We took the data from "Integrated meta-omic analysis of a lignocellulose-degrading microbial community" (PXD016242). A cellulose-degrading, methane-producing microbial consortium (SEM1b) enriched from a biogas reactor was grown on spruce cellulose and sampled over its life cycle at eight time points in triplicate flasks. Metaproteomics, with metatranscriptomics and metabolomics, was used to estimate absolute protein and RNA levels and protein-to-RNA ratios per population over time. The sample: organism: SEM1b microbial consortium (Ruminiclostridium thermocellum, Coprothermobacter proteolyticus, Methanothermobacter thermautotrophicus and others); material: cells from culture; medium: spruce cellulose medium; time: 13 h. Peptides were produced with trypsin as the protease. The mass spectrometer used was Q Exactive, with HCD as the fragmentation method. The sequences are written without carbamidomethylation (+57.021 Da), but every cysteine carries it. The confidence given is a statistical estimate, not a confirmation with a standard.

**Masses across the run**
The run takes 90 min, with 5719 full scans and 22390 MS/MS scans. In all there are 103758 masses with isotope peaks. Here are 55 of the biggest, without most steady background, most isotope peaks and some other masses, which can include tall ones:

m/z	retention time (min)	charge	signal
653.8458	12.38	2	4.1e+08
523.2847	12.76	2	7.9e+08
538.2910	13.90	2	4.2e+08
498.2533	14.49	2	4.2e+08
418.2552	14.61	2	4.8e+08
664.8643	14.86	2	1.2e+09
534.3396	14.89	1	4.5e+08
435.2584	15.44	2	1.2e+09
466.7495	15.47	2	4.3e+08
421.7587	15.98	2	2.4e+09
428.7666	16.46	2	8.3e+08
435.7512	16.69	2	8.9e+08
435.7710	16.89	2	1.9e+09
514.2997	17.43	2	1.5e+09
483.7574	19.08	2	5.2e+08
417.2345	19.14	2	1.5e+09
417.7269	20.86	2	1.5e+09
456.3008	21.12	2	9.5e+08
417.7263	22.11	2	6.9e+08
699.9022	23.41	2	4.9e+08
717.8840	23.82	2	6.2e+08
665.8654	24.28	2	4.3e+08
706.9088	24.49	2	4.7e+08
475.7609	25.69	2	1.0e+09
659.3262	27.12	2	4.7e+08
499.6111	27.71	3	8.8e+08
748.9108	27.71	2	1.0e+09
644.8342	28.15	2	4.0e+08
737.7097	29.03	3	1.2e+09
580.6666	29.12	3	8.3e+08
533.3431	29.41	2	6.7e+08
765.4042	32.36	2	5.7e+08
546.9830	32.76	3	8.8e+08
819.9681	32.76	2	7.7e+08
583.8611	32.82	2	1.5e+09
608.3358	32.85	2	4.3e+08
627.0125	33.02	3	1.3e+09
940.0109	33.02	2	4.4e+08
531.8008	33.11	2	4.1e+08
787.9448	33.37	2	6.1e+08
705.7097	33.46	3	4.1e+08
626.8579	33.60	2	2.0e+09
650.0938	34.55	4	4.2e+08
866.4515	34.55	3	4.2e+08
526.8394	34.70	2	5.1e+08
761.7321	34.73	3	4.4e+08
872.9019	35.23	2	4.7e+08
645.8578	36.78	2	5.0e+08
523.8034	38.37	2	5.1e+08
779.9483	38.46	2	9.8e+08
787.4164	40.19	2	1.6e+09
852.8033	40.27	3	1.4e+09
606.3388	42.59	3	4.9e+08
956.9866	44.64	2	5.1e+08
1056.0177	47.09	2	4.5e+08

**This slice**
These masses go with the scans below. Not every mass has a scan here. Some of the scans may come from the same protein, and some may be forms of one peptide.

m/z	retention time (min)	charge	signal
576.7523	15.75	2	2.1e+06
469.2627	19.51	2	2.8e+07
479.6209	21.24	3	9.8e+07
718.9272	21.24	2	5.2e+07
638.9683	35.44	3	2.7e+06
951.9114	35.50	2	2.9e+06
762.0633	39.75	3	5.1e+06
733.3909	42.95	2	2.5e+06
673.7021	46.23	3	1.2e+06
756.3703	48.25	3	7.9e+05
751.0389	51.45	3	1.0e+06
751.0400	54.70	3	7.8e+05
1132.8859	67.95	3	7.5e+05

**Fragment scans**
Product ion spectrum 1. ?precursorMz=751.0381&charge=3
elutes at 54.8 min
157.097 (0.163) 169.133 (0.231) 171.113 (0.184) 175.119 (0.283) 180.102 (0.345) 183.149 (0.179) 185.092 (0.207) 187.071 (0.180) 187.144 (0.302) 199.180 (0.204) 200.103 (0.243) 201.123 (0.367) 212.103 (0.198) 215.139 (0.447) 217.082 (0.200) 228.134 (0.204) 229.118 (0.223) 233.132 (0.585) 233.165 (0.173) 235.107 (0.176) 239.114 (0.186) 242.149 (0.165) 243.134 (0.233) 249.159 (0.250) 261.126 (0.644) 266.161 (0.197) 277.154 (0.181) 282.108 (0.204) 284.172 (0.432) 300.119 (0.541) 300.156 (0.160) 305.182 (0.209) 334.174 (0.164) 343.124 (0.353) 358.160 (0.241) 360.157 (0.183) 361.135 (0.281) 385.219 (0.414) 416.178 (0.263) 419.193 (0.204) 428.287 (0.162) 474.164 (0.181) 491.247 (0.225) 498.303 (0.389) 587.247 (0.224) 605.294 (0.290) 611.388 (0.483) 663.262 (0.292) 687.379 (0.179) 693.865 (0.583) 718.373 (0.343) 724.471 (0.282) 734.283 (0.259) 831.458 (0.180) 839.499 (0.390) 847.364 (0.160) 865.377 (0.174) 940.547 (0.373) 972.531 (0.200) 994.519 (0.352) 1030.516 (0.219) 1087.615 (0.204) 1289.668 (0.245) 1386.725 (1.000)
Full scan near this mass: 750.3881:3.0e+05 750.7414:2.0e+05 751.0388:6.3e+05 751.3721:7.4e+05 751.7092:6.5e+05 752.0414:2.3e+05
Sequence: SGTDMLM[Oxidation]IPSDFTDILLTHK
Estimated confidence: good, 95%
Other contenders: SGTDM[Oxidation]LMIPSDFTDILLTHK - speculative, 5%
Marked peaks, taking the likeliest candidate: 1386.725 = y12, 693.865 = y12(2+), 300.119 = int PSD, 611.388 = y5, 284.172 = y2, 385.219 = y3, 839.499 = y7, 498.303 = y4, 940.547 = y8, 343.124 = b4-H2O, 663.262 = int PSDFTD, 724.471 = y6, 361.135 = b4, 734.283 = b7-H2O, 1289.668 = y11, 587.247 = b6-H2O, 1087.615 = y9, 282.108 = int PSD-H2O, 266.161 = y2-H2O, 360.157 = int DML, 474.164 = b5-H2O, 865.377 = b8, 847.364 = b8-H2O
Probable second peptide in the scan: IGYLGVESPNLIYLINGETGK, charge 3, m/z 750.74; its peaks: 171.113 = b2, 305.182 = y3, 334.174 = b3, 491.247 = y5, 718.373 = y7, 831.458 = y8, 994.519 = y9, 1030.516 = b10

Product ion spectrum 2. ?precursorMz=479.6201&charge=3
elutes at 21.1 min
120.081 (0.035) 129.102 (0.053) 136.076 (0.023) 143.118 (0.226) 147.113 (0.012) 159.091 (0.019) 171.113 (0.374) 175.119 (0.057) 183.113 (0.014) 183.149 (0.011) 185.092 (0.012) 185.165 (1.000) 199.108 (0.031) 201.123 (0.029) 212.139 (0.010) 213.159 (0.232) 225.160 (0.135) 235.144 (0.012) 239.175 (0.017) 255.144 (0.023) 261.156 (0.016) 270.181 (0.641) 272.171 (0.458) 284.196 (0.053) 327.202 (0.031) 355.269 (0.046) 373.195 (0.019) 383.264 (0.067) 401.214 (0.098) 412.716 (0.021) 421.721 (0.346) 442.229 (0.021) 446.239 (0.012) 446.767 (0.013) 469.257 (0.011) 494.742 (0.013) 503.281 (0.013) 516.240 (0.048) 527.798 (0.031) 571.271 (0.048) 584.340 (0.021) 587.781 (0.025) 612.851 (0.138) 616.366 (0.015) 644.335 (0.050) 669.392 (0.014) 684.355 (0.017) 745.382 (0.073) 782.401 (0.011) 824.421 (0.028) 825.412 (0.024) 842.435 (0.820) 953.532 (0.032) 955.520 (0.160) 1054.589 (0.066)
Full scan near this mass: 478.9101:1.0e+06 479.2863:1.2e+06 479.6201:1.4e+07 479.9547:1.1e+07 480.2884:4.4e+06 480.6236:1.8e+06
Sequence: VIGIVLPTKDEPR
Estimated confidence: firm, 99%
Marked peaks: 185.165 = a2, 842.435 = y7, 270.181 = b3, 272.171 = y2, 171.113 = int IG, 421.721 = y7(2+), 213.159 = b2, 143.118 = int IG-CO, 955.520 = y8, 612.851 = y11(2+), 401.214 = y3, 745.382 = y6, 383.264 = b4, 1054.589 = y9, 175.119 = y1, 284.196 = int IGI, 644.335 = y5, 516.240 = y4, 571.271 = int PTKDE, 355.269 = a4, 199.108 = int PT, 527.798 = y9(2+), 327.202 = int PTK, 824.421 = y7-H2O, 825.412 = y7-NH3, 255.144 = y2-NH3, 412.716 = y7-H2O(2+), 584.340 = y10(2+), 442.229 = int PTKD, 373.195 = y6(2+), 669.392 = y12(2+), 469.257 = y8-H2O(2+)

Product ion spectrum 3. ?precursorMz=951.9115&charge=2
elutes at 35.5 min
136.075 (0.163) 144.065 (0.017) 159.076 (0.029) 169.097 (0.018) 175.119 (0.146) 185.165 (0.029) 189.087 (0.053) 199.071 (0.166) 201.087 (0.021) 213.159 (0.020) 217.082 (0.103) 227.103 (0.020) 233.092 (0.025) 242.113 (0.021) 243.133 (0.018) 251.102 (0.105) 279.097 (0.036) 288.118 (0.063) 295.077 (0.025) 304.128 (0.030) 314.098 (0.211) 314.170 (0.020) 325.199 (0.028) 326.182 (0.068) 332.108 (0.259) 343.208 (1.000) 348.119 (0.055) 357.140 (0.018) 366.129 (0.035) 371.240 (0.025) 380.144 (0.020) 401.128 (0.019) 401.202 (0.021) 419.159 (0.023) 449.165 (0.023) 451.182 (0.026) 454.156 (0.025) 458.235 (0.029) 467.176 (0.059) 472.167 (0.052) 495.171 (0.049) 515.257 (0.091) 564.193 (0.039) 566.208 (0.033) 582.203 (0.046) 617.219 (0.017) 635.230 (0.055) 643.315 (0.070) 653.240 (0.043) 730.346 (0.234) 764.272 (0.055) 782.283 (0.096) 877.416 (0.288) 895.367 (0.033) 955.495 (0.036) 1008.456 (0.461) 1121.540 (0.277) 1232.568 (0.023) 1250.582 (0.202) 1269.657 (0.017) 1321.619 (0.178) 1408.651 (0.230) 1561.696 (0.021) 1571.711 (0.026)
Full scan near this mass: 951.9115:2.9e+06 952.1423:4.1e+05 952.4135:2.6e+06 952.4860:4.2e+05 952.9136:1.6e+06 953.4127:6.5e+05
Sequence: DTDYSAEIMFSQGDPAR
Estimated confidence: firm, 99%
Marked peaks: 343.208 = y3, 1008.456 = y9, 877.416 = y8, 1121.540 = y10, 332.108 = b3, 730.346 = y7, 1408.651 = y13, 314.098 = b3-H2O, 1250.582 = y11, 1321.619 = y12, 199.071 = b2-H2O, 136.075 = imm. Y, 175.119 = y1, 251.102 = int YS, 217.082 = b2, 782.283 = b7, 515.257 = y5, 643.315 = y6, 326.182 = y3-NH3, 288.118 = int SAE, 467.176 = a4, 635.230 = b6-H2O, 764.272 = b7-H2O, 348.119 = int DYS-H2O, 189.087 = a2, 495.171 = b4, 582.203 = b5, 653.240 = b6, 564.193 = b5-H2O, 279.097 = int DY, 366.129 = int DYS, 895.367 = b8, 159.076 = int SA, 458.235 = y4, 325.199 = y3-H2O, 451.182 = int YSAE, 1571.711 = y14, 233.092 = int YS-H2O, 1232.568 = y11-H2O, 201.087 = int AE, 401.202 = int SAEI, 314.170 = int AEI, 380.144 = int TDY, 243.133 = int EI, 169.097 = int PA

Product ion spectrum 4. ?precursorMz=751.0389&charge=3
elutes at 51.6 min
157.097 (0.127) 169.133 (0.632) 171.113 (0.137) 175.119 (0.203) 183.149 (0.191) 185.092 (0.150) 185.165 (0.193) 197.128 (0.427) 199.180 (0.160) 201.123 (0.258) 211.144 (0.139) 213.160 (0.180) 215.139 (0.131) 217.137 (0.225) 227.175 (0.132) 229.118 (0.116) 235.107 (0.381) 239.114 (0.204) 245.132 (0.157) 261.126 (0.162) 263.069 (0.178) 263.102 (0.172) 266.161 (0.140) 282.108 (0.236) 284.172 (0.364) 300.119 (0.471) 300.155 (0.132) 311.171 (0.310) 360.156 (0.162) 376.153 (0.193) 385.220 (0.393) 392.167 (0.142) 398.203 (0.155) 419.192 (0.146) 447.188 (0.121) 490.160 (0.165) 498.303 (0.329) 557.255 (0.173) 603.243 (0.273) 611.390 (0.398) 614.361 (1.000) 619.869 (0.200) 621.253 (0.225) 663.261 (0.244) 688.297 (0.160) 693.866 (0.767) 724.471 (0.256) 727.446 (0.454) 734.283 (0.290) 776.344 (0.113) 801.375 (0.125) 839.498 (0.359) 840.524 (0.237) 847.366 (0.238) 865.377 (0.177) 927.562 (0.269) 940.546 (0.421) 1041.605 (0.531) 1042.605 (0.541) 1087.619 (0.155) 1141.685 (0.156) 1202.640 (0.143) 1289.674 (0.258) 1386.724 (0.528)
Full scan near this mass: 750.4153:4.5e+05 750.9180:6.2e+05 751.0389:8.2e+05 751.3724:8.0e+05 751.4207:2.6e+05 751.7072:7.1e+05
Same precursor as scan 1, but 3 min earlier. A modification may sit on another residue here, which would move the fragments between the two sites. Recurring here: scan 1's y5, y6, y7, y8, y9, y11, y12 and y12(2+).
Sequence: SGTDM[Oxidation]LMIPSDFTDILLTHK
Estimated confidence: firm, 99%
Marked peaks: 693.866 = y12(2+), 1386.724 = y12, 300.119 = int PSD, 940.546 = y8, 611.390 = y5, 385.220 = y3, 284.172 = y2, 839.498 = y7, 498.303 = y4, 734.283 = b7-H2O, 603.243 = b6-H2O, 1289.674 = y11, 724.471 = y6, 663.261 = int PSDFTD, 847.366 = b8-H2O, 282.108 = int PSD-H2O, 621.253 = b6, 376.153 = int DM[Oxidation]L, 865.377 = b8, 557.255 = b6-CH4SO, 490.160 = b5-H2O, 688.297 = b7-CH4SO, 1087.619 = y9, 1202.640 = y10, 392.167 = int M[Oxidation]LM, 266.161 = y2-H2O, 447.188 = int PSDF

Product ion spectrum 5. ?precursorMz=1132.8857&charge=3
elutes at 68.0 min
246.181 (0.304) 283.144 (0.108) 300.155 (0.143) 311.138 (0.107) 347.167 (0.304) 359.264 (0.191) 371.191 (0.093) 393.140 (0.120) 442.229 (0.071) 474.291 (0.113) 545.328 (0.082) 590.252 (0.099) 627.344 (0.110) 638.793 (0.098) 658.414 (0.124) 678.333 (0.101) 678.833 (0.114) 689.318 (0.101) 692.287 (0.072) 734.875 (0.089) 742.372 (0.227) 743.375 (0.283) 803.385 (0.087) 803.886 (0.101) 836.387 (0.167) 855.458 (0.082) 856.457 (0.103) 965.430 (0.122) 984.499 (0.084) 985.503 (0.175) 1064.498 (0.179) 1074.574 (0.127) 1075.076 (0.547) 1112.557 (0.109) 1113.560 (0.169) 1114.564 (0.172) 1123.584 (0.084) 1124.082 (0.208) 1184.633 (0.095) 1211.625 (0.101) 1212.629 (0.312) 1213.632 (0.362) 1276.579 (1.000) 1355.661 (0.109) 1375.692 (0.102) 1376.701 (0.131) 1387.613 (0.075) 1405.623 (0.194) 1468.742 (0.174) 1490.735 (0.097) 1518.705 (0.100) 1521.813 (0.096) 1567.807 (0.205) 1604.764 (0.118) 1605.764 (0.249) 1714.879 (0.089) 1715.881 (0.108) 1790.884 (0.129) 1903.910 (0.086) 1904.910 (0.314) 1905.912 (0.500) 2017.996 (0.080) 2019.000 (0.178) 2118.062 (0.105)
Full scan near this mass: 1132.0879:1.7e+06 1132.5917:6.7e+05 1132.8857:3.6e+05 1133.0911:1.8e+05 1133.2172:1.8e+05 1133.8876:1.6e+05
Sequence: ALADAISALNHYDLVFYLEPDVEFVQDGDR with an M+1 precursor
Estimated confidence: firm, 98%
Marked peaks: 1276.579 = y11, 347.167 = y3, 1567.807 = b15, 1405.623 = y12, 1064.498 = y9, 1468.742 = b14, 836.387 = y7, 300.155 = int LAD, 965.430 = y8, 678.833 = b13(2+) M+1, 1355.661 = b13, 1715.881 = b16 M+1, 678.333 = b13(2+), 689.318 = y6, 1518.705 = y13, 590.252 = y5, 638.793 = y11(2+), 371.191 = b4, 734.875 = b14(2+), 1714.879 = b16, 1387.613 = y12-H2O, 442.229 = b5

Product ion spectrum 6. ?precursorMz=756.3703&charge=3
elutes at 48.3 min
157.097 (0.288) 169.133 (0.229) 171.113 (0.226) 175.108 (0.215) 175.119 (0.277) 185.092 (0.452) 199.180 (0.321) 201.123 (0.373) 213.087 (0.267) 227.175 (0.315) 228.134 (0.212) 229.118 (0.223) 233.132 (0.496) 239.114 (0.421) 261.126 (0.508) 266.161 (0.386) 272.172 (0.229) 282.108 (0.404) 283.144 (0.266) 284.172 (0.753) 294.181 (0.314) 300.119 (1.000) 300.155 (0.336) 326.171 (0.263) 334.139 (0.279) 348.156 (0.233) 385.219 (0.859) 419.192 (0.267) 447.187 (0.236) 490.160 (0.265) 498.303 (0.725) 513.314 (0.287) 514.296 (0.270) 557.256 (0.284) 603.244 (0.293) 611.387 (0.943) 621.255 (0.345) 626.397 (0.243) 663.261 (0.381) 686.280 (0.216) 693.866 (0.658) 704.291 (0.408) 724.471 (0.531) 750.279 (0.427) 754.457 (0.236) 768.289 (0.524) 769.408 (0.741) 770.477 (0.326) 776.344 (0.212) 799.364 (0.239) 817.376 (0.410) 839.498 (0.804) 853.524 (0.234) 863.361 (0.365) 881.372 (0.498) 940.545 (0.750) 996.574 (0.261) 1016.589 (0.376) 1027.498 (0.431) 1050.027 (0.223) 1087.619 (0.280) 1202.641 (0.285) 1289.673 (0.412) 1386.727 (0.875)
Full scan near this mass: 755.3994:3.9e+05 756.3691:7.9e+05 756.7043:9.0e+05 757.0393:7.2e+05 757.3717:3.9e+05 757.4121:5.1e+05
Compared with scan 4, the neutral mass is about 15.99 Da heavier. The peaks in common include scan 4's y6, y7, y8, y9, y10, y11, y12 and y12(2+). Shifted by that mass: that scan's b8 to 881.372.
Sequence: SGTDM[Oxidation]LM[Oxidation]IPSDFTDILLTHK
Estimated confidence: firm, 99%
Marked peaks: 300.119 = int PSD, 611.387 = y5, 1386.727 = y12, 385.219 = y3, 839.498 = y7, 284.172 = y2, 940.545 = y8, 498.303 = y4, 693.866 = y12(2+), 724.471 = y6, 768.289 = b7, 261.126 = int M[Oxidation]L, 881.372 = b8, 233.132 = int M[Oxidation]L-CO, 185.092 = int PS, 750.279 = b7-H2O, 239.114 = int TH, 1289.673 = y11, 817.376 = b8-CH4SO, 704.291 = b7-CH4SO, 282.108 = int PSD-H2O, 266.161 = y2-H2O, 663.261 = int PSDFTD, 201.123 = int DI-CO, 863.361 = b8-H2O, 621.255 = b6, 199.180 = int IL-CO, 227.175 = int IL, 603.244 = b6-H2O, 157.097 = int PS-CO, 1202.641 = y10, 557.256 = b6-CH4SO, 1087.619 = y9, 490.160 = b5-H2O, 447.187 = int PSDF, 229.118 = int DI

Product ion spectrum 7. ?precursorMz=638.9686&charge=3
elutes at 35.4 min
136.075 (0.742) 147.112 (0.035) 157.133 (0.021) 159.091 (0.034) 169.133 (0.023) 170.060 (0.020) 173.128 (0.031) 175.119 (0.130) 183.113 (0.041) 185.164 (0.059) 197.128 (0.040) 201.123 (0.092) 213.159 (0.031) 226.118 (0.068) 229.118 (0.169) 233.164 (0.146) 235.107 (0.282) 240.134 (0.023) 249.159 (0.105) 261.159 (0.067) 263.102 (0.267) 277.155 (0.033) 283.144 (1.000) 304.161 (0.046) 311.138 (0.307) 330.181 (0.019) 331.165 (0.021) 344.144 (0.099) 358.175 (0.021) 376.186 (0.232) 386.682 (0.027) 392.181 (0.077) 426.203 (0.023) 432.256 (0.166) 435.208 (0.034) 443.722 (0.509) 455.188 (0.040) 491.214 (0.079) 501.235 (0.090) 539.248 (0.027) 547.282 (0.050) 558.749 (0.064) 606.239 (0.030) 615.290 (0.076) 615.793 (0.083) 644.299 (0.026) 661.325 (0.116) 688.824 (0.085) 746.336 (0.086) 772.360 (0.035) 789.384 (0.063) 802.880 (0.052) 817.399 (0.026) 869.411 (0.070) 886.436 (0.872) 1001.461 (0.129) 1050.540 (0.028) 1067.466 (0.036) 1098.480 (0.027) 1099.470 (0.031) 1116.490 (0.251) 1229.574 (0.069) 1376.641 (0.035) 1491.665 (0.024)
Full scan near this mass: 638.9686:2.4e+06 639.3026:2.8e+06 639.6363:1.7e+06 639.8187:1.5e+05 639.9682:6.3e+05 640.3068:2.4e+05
Sequence: FYIDFLDDPQNDKER
Estimated confidence: firm, 99%
Marked peaks: 283.144 = a2, 886.436 = y7, 136.075 = imm. Y, 443.722 = y7(2+), 311.138 = b2, 235.107 = int DF-CO, 263.102 = int DF, 1116.490 = y9, 376.186 = int IDF, 229.118 = int ID, 432.256 = y3, 233.164 = int FL-CO, 175.119 = y1, 1001.461 = y8, 661.325 = y5, 249.159 = int YI-CO, 344.144 = int LDD, 201.123 = int ID-CO, 501.235 = y8(2+), 746.336 = y12(2+), 688.824 = y11(2+), 615.793 = y10(2+) M+1, 491.214 = int DFLD, 392.181 = int YID, 615.290 = y10(2+), 869.411 = y7-NH3, 1229.574 = y10, 226.118 = int PQ, 261.159 = int FL, 558.749 = y9(2+), 789.384 = y6, 802.880 = y13(2+), 547.282 = y4, 304.161 = y2, 455.188 = int DPQN, 772.360 = y6-NH3, 1376.641 = y11, 435.208 = y7-NH3(2+), 277.155 = int YI, 1099.470 = y9-NH3, 386.682 = y6-NH3(2+), 1098.480 = y9-H2O, 539.248 = b4, 644.299 = y5-NH3, 1491.665 = y12, 331.165 = y5(2+), 358.175 = int NDK

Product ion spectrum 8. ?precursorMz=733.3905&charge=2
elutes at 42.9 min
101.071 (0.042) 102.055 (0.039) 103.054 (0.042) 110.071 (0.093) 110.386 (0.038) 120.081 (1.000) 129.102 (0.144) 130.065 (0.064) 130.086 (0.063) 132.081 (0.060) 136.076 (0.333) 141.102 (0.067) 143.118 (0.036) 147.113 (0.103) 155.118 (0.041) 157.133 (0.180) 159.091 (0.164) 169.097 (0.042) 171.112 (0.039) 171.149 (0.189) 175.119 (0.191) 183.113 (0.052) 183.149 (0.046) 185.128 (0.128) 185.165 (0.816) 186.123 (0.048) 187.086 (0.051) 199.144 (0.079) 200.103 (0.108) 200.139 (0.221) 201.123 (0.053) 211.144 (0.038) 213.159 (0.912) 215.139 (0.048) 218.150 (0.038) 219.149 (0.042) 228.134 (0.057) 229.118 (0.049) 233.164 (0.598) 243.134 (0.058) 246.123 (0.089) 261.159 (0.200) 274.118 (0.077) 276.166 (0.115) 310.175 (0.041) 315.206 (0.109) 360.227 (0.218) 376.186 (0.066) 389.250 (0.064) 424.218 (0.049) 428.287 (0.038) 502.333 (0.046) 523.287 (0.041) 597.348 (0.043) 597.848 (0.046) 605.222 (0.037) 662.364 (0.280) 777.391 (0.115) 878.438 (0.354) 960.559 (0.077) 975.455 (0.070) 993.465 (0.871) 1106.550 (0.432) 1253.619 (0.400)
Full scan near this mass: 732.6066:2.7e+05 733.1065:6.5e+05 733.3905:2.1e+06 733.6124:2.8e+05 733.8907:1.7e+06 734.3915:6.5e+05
Sequence: VLFIDTDCLITR
Estimated confidence: firm, 99%
Marked peaks: 120.081 = imm. F, 213.159 = b2, 993.465 = y8, 185.165 = a2, 233.164 = int LF-CO, 1106.550 = y9, 1253.619 = y10, 878.438 = y7, 662.364 = y5, 360.227 = b3, 261.159 = int LF, 175.119 = y1, 777.391 = y6, 276.166 = y2, 975.455 = y8-H2O, 376.186 = int FID, 389.250 = y3, 201.123 = int ID-CO, 229.118 = int ID, 215.139 = int IT, 502.333 = y4

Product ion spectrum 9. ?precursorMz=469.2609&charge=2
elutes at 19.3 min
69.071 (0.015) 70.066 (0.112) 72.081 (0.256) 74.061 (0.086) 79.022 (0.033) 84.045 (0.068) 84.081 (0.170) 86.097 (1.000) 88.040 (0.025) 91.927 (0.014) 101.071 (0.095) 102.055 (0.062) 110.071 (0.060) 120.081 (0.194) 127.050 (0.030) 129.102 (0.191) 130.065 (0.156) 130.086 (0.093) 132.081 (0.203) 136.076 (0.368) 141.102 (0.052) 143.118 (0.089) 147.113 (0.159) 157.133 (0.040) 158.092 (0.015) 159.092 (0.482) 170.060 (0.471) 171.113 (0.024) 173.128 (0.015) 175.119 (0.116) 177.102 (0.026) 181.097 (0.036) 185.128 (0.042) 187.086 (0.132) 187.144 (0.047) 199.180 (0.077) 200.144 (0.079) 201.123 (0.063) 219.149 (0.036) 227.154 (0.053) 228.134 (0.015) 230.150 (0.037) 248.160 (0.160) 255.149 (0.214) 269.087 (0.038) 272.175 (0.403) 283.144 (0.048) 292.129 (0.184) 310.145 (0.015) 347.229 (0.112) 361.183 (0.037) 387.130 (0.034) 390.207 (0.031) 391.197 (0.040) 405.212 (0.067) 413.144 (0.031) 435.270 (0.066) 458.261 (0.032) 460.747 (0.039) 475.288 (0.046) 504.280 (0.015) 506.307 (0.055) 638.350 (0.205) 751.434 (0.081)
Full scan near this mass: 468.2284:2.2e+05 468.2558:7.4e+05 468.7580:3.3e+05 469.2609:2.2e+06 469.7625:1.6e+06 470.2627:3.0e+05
Sequence: WIYQVTK
Estimated confidence: firm, 99%
Marked peaks: 86.097 = imm. L/I, 159.092 = imm. W, 272.175 = a2, 136.076 = imm. Y, 72.081 = imm. V, 638.350 = y5, 129.102 = y1-H2O, 292.129 = int YQ, 84.081 = imm. K-NH3, 248.160 = y2, 147.113 = y1, 347.229 = y3, 101.071 = imm. Q, 130.086 = y1-NH3, 74.061 = imm. T, 751.434 = y6, 84.045 = imm. Q-NH3, 405.212 = int IYQ, 201.123 = int VT, 475.288 = y4, 391.197 = int YQV, 460.747 = precursor-NH3(2+), 230.150 = y2-H2O, 458.261 = y4-NH3, 228.134 = int QV, 504.280 = int IYQV, 173.128 = int VT-CO

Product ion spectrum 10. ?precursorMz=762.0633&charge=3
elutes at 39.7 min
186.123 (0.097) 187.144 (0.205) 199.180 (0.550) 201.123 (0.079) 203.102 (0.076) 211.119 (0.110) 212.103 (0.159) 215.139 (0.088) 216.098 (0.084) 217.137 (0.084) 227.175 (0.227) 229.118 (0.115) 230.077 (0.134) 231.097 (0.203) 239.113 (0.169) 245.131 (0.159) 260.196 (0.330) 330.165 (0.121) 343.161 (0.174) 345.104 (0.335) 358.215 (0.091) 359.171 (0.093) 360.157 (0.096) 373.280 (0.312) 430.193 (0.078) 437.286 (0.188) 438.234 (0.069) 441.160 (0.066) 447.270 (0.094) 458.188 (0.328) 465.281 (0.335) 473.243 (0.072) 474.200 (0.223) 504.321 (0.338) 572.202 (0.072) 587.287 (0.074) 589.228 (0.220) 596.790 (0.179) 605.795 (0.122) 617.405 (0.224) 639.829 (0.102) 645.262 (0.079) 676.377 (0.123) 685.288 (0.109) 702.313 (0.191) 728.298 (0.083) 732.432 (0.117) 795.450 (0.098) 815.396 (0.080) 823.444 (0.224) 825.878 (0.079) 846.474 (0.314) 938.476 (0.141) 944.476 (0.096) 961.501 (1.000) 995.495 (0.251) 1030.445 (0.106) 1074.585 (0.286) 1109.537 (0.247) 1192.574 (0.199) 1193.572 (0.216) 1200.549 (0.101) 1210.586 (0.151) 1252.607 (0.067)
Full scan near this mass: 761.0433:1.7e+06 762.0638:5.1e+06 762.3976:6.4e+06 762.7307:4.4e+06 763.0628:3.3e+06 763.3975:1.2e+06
Sequence: unknown

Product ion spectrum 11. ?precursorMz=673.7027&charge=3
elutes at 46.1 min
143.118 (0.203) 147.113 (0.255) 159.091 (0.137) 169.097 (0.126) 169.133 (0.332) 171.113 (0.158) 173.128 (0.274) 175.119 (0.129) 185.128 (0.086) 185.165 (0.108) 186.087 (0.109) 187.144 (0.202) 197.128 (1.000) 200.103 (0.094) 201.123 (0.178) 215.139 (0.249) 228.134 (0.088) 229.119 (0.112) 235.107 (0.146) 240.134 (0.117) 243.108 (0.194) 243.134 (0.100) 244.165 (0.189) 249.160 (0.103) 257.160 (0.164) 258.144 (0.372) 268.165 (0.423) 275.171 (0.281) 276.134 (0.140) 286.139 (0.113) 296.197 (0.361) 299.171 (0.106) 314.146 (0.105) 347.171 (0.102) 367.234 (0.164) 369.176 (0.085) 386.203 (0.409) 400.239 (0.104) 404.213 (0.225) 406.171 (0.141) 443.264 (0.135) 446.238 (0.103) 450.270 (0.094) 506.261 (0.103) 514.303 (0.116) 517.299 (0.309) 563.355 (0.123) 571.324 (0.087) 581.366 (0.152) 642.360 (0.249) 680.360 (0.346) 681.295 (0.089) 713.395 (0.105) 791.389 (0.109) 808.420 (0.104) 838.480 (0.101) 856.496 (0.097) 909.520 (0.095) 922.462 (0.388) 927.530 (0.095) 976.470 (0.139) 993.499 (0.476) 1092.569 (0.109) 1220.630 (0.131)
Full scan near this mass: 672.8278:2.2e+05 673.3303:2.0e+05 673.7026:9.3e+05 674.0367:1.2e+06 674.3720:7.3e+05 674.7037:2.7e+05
Sequence: LTAPVVFAGAVANQYLEQK
Estimated confidence: firm, 99%
Marked peaks: 197.128 = b2-H2O, 993.499 = y8, 268.165 = b3-H2O, 386.203 = y3-H2O, 922.462 = y7, 258.144 = y2-NH3, 296.197 = int PVV, 680.360 = y5, 517.299 = y4, 275.171 = y2, 147.113 = y1, 215.139 = b2, 404.213 = y3, 143.118 = int AV-CO, 187.144 = a2, 243.108 = int NQ, 367.234 = int APVV, 257.160 = y2-H2O, 171.113 = int AV, 581.366 = b6, 406.171 = int NQY, 276.134 = int FAG, 976.470 = y8-NH3, 443.264 = int PVVF, 1220.630 = y11, 169.097 = int AP, 563.355 = b6-H2O, 514.303 = int PVVFA, 791.389 = y6-NH3, 186.087 = int AN, 1092.569 = y9, 299.171 = int AGAV, 314.146 = int ANQ, 808.420 = y6, 347.171 = int FAGA, 838.480 = b9-H2O, 243.134 = int LE, 856.496 = b9, 909.520 = b10-H2O, 927.530 = b10, 200.103 = int AGA, 228.134 = int GAV, 571.324 = int PVVFAG

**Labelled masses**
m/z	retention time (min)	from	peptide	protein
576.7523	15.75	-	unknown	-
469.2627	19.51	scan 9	WIYQVTK	Cytidyltransferase-related domain protein (A3DJ48)
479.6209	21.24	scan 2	VIGIVLPTKDEPR	rbsB
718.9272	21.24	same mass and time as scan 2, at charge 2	VIGIVLPTKDEPR	rbsB
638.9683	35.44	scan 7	FYIDFLDDPQNDKER	Cytidyltransferase-related domain protein (A3DJ48)
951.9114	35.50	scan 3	DTDYSAEIMFSQGDPAR	rbsB
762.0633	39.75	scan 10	unknown	-
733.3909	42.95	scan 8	VLFIDTDCLITR	Cytidyltransferase-related domain protein (A3DJ48)
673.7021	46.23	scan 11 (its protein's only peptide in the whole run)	LTAPVVFAGAVANQYLEQK	aroC (rests on one peptide)
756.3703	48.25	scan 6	SGTDM[Oxidation]LM[Oxidation]IPSDFTDILLTHK	Cytidyltransferase-related domain protein (A3DJ48)
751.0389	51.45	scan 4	SGTDM[Oxidation]LMIPSDFTDILLTHK	Cytidyltransferase-related domain protein (A3DJ48)
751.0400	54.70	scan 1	SGTDMLM[Oxidation]IPSDFTDILLTHK (site uncertain)	Cytidyltransferase-related domain protein (A3DJ48)
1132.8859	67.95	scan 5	ALADAISALNHYDLVFYLEPDVEFVQDGDR with an M+1 precursor	Cytidyltransferase-related domain protein (A3DJ48)

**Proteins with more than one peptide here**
- Scans 1, 4, 5, 6, 7, 8 and 9: 5 peptides of Cytidyltransferase-related domain protein (Cthe_2778, A3DJ48, Acetivibrio thermocellus). These scans cover residues 53-59, 196-215, 228-254 and 257-286 of its 340 residues.
- Scans 2 and 3: 2 peptides of Periplasmic sugar-binding protein (rbsB, B5Y8T2, Coprothermobacter proteolyticus). These scans cover residues 34-46 and 60-76 of its 370 residues.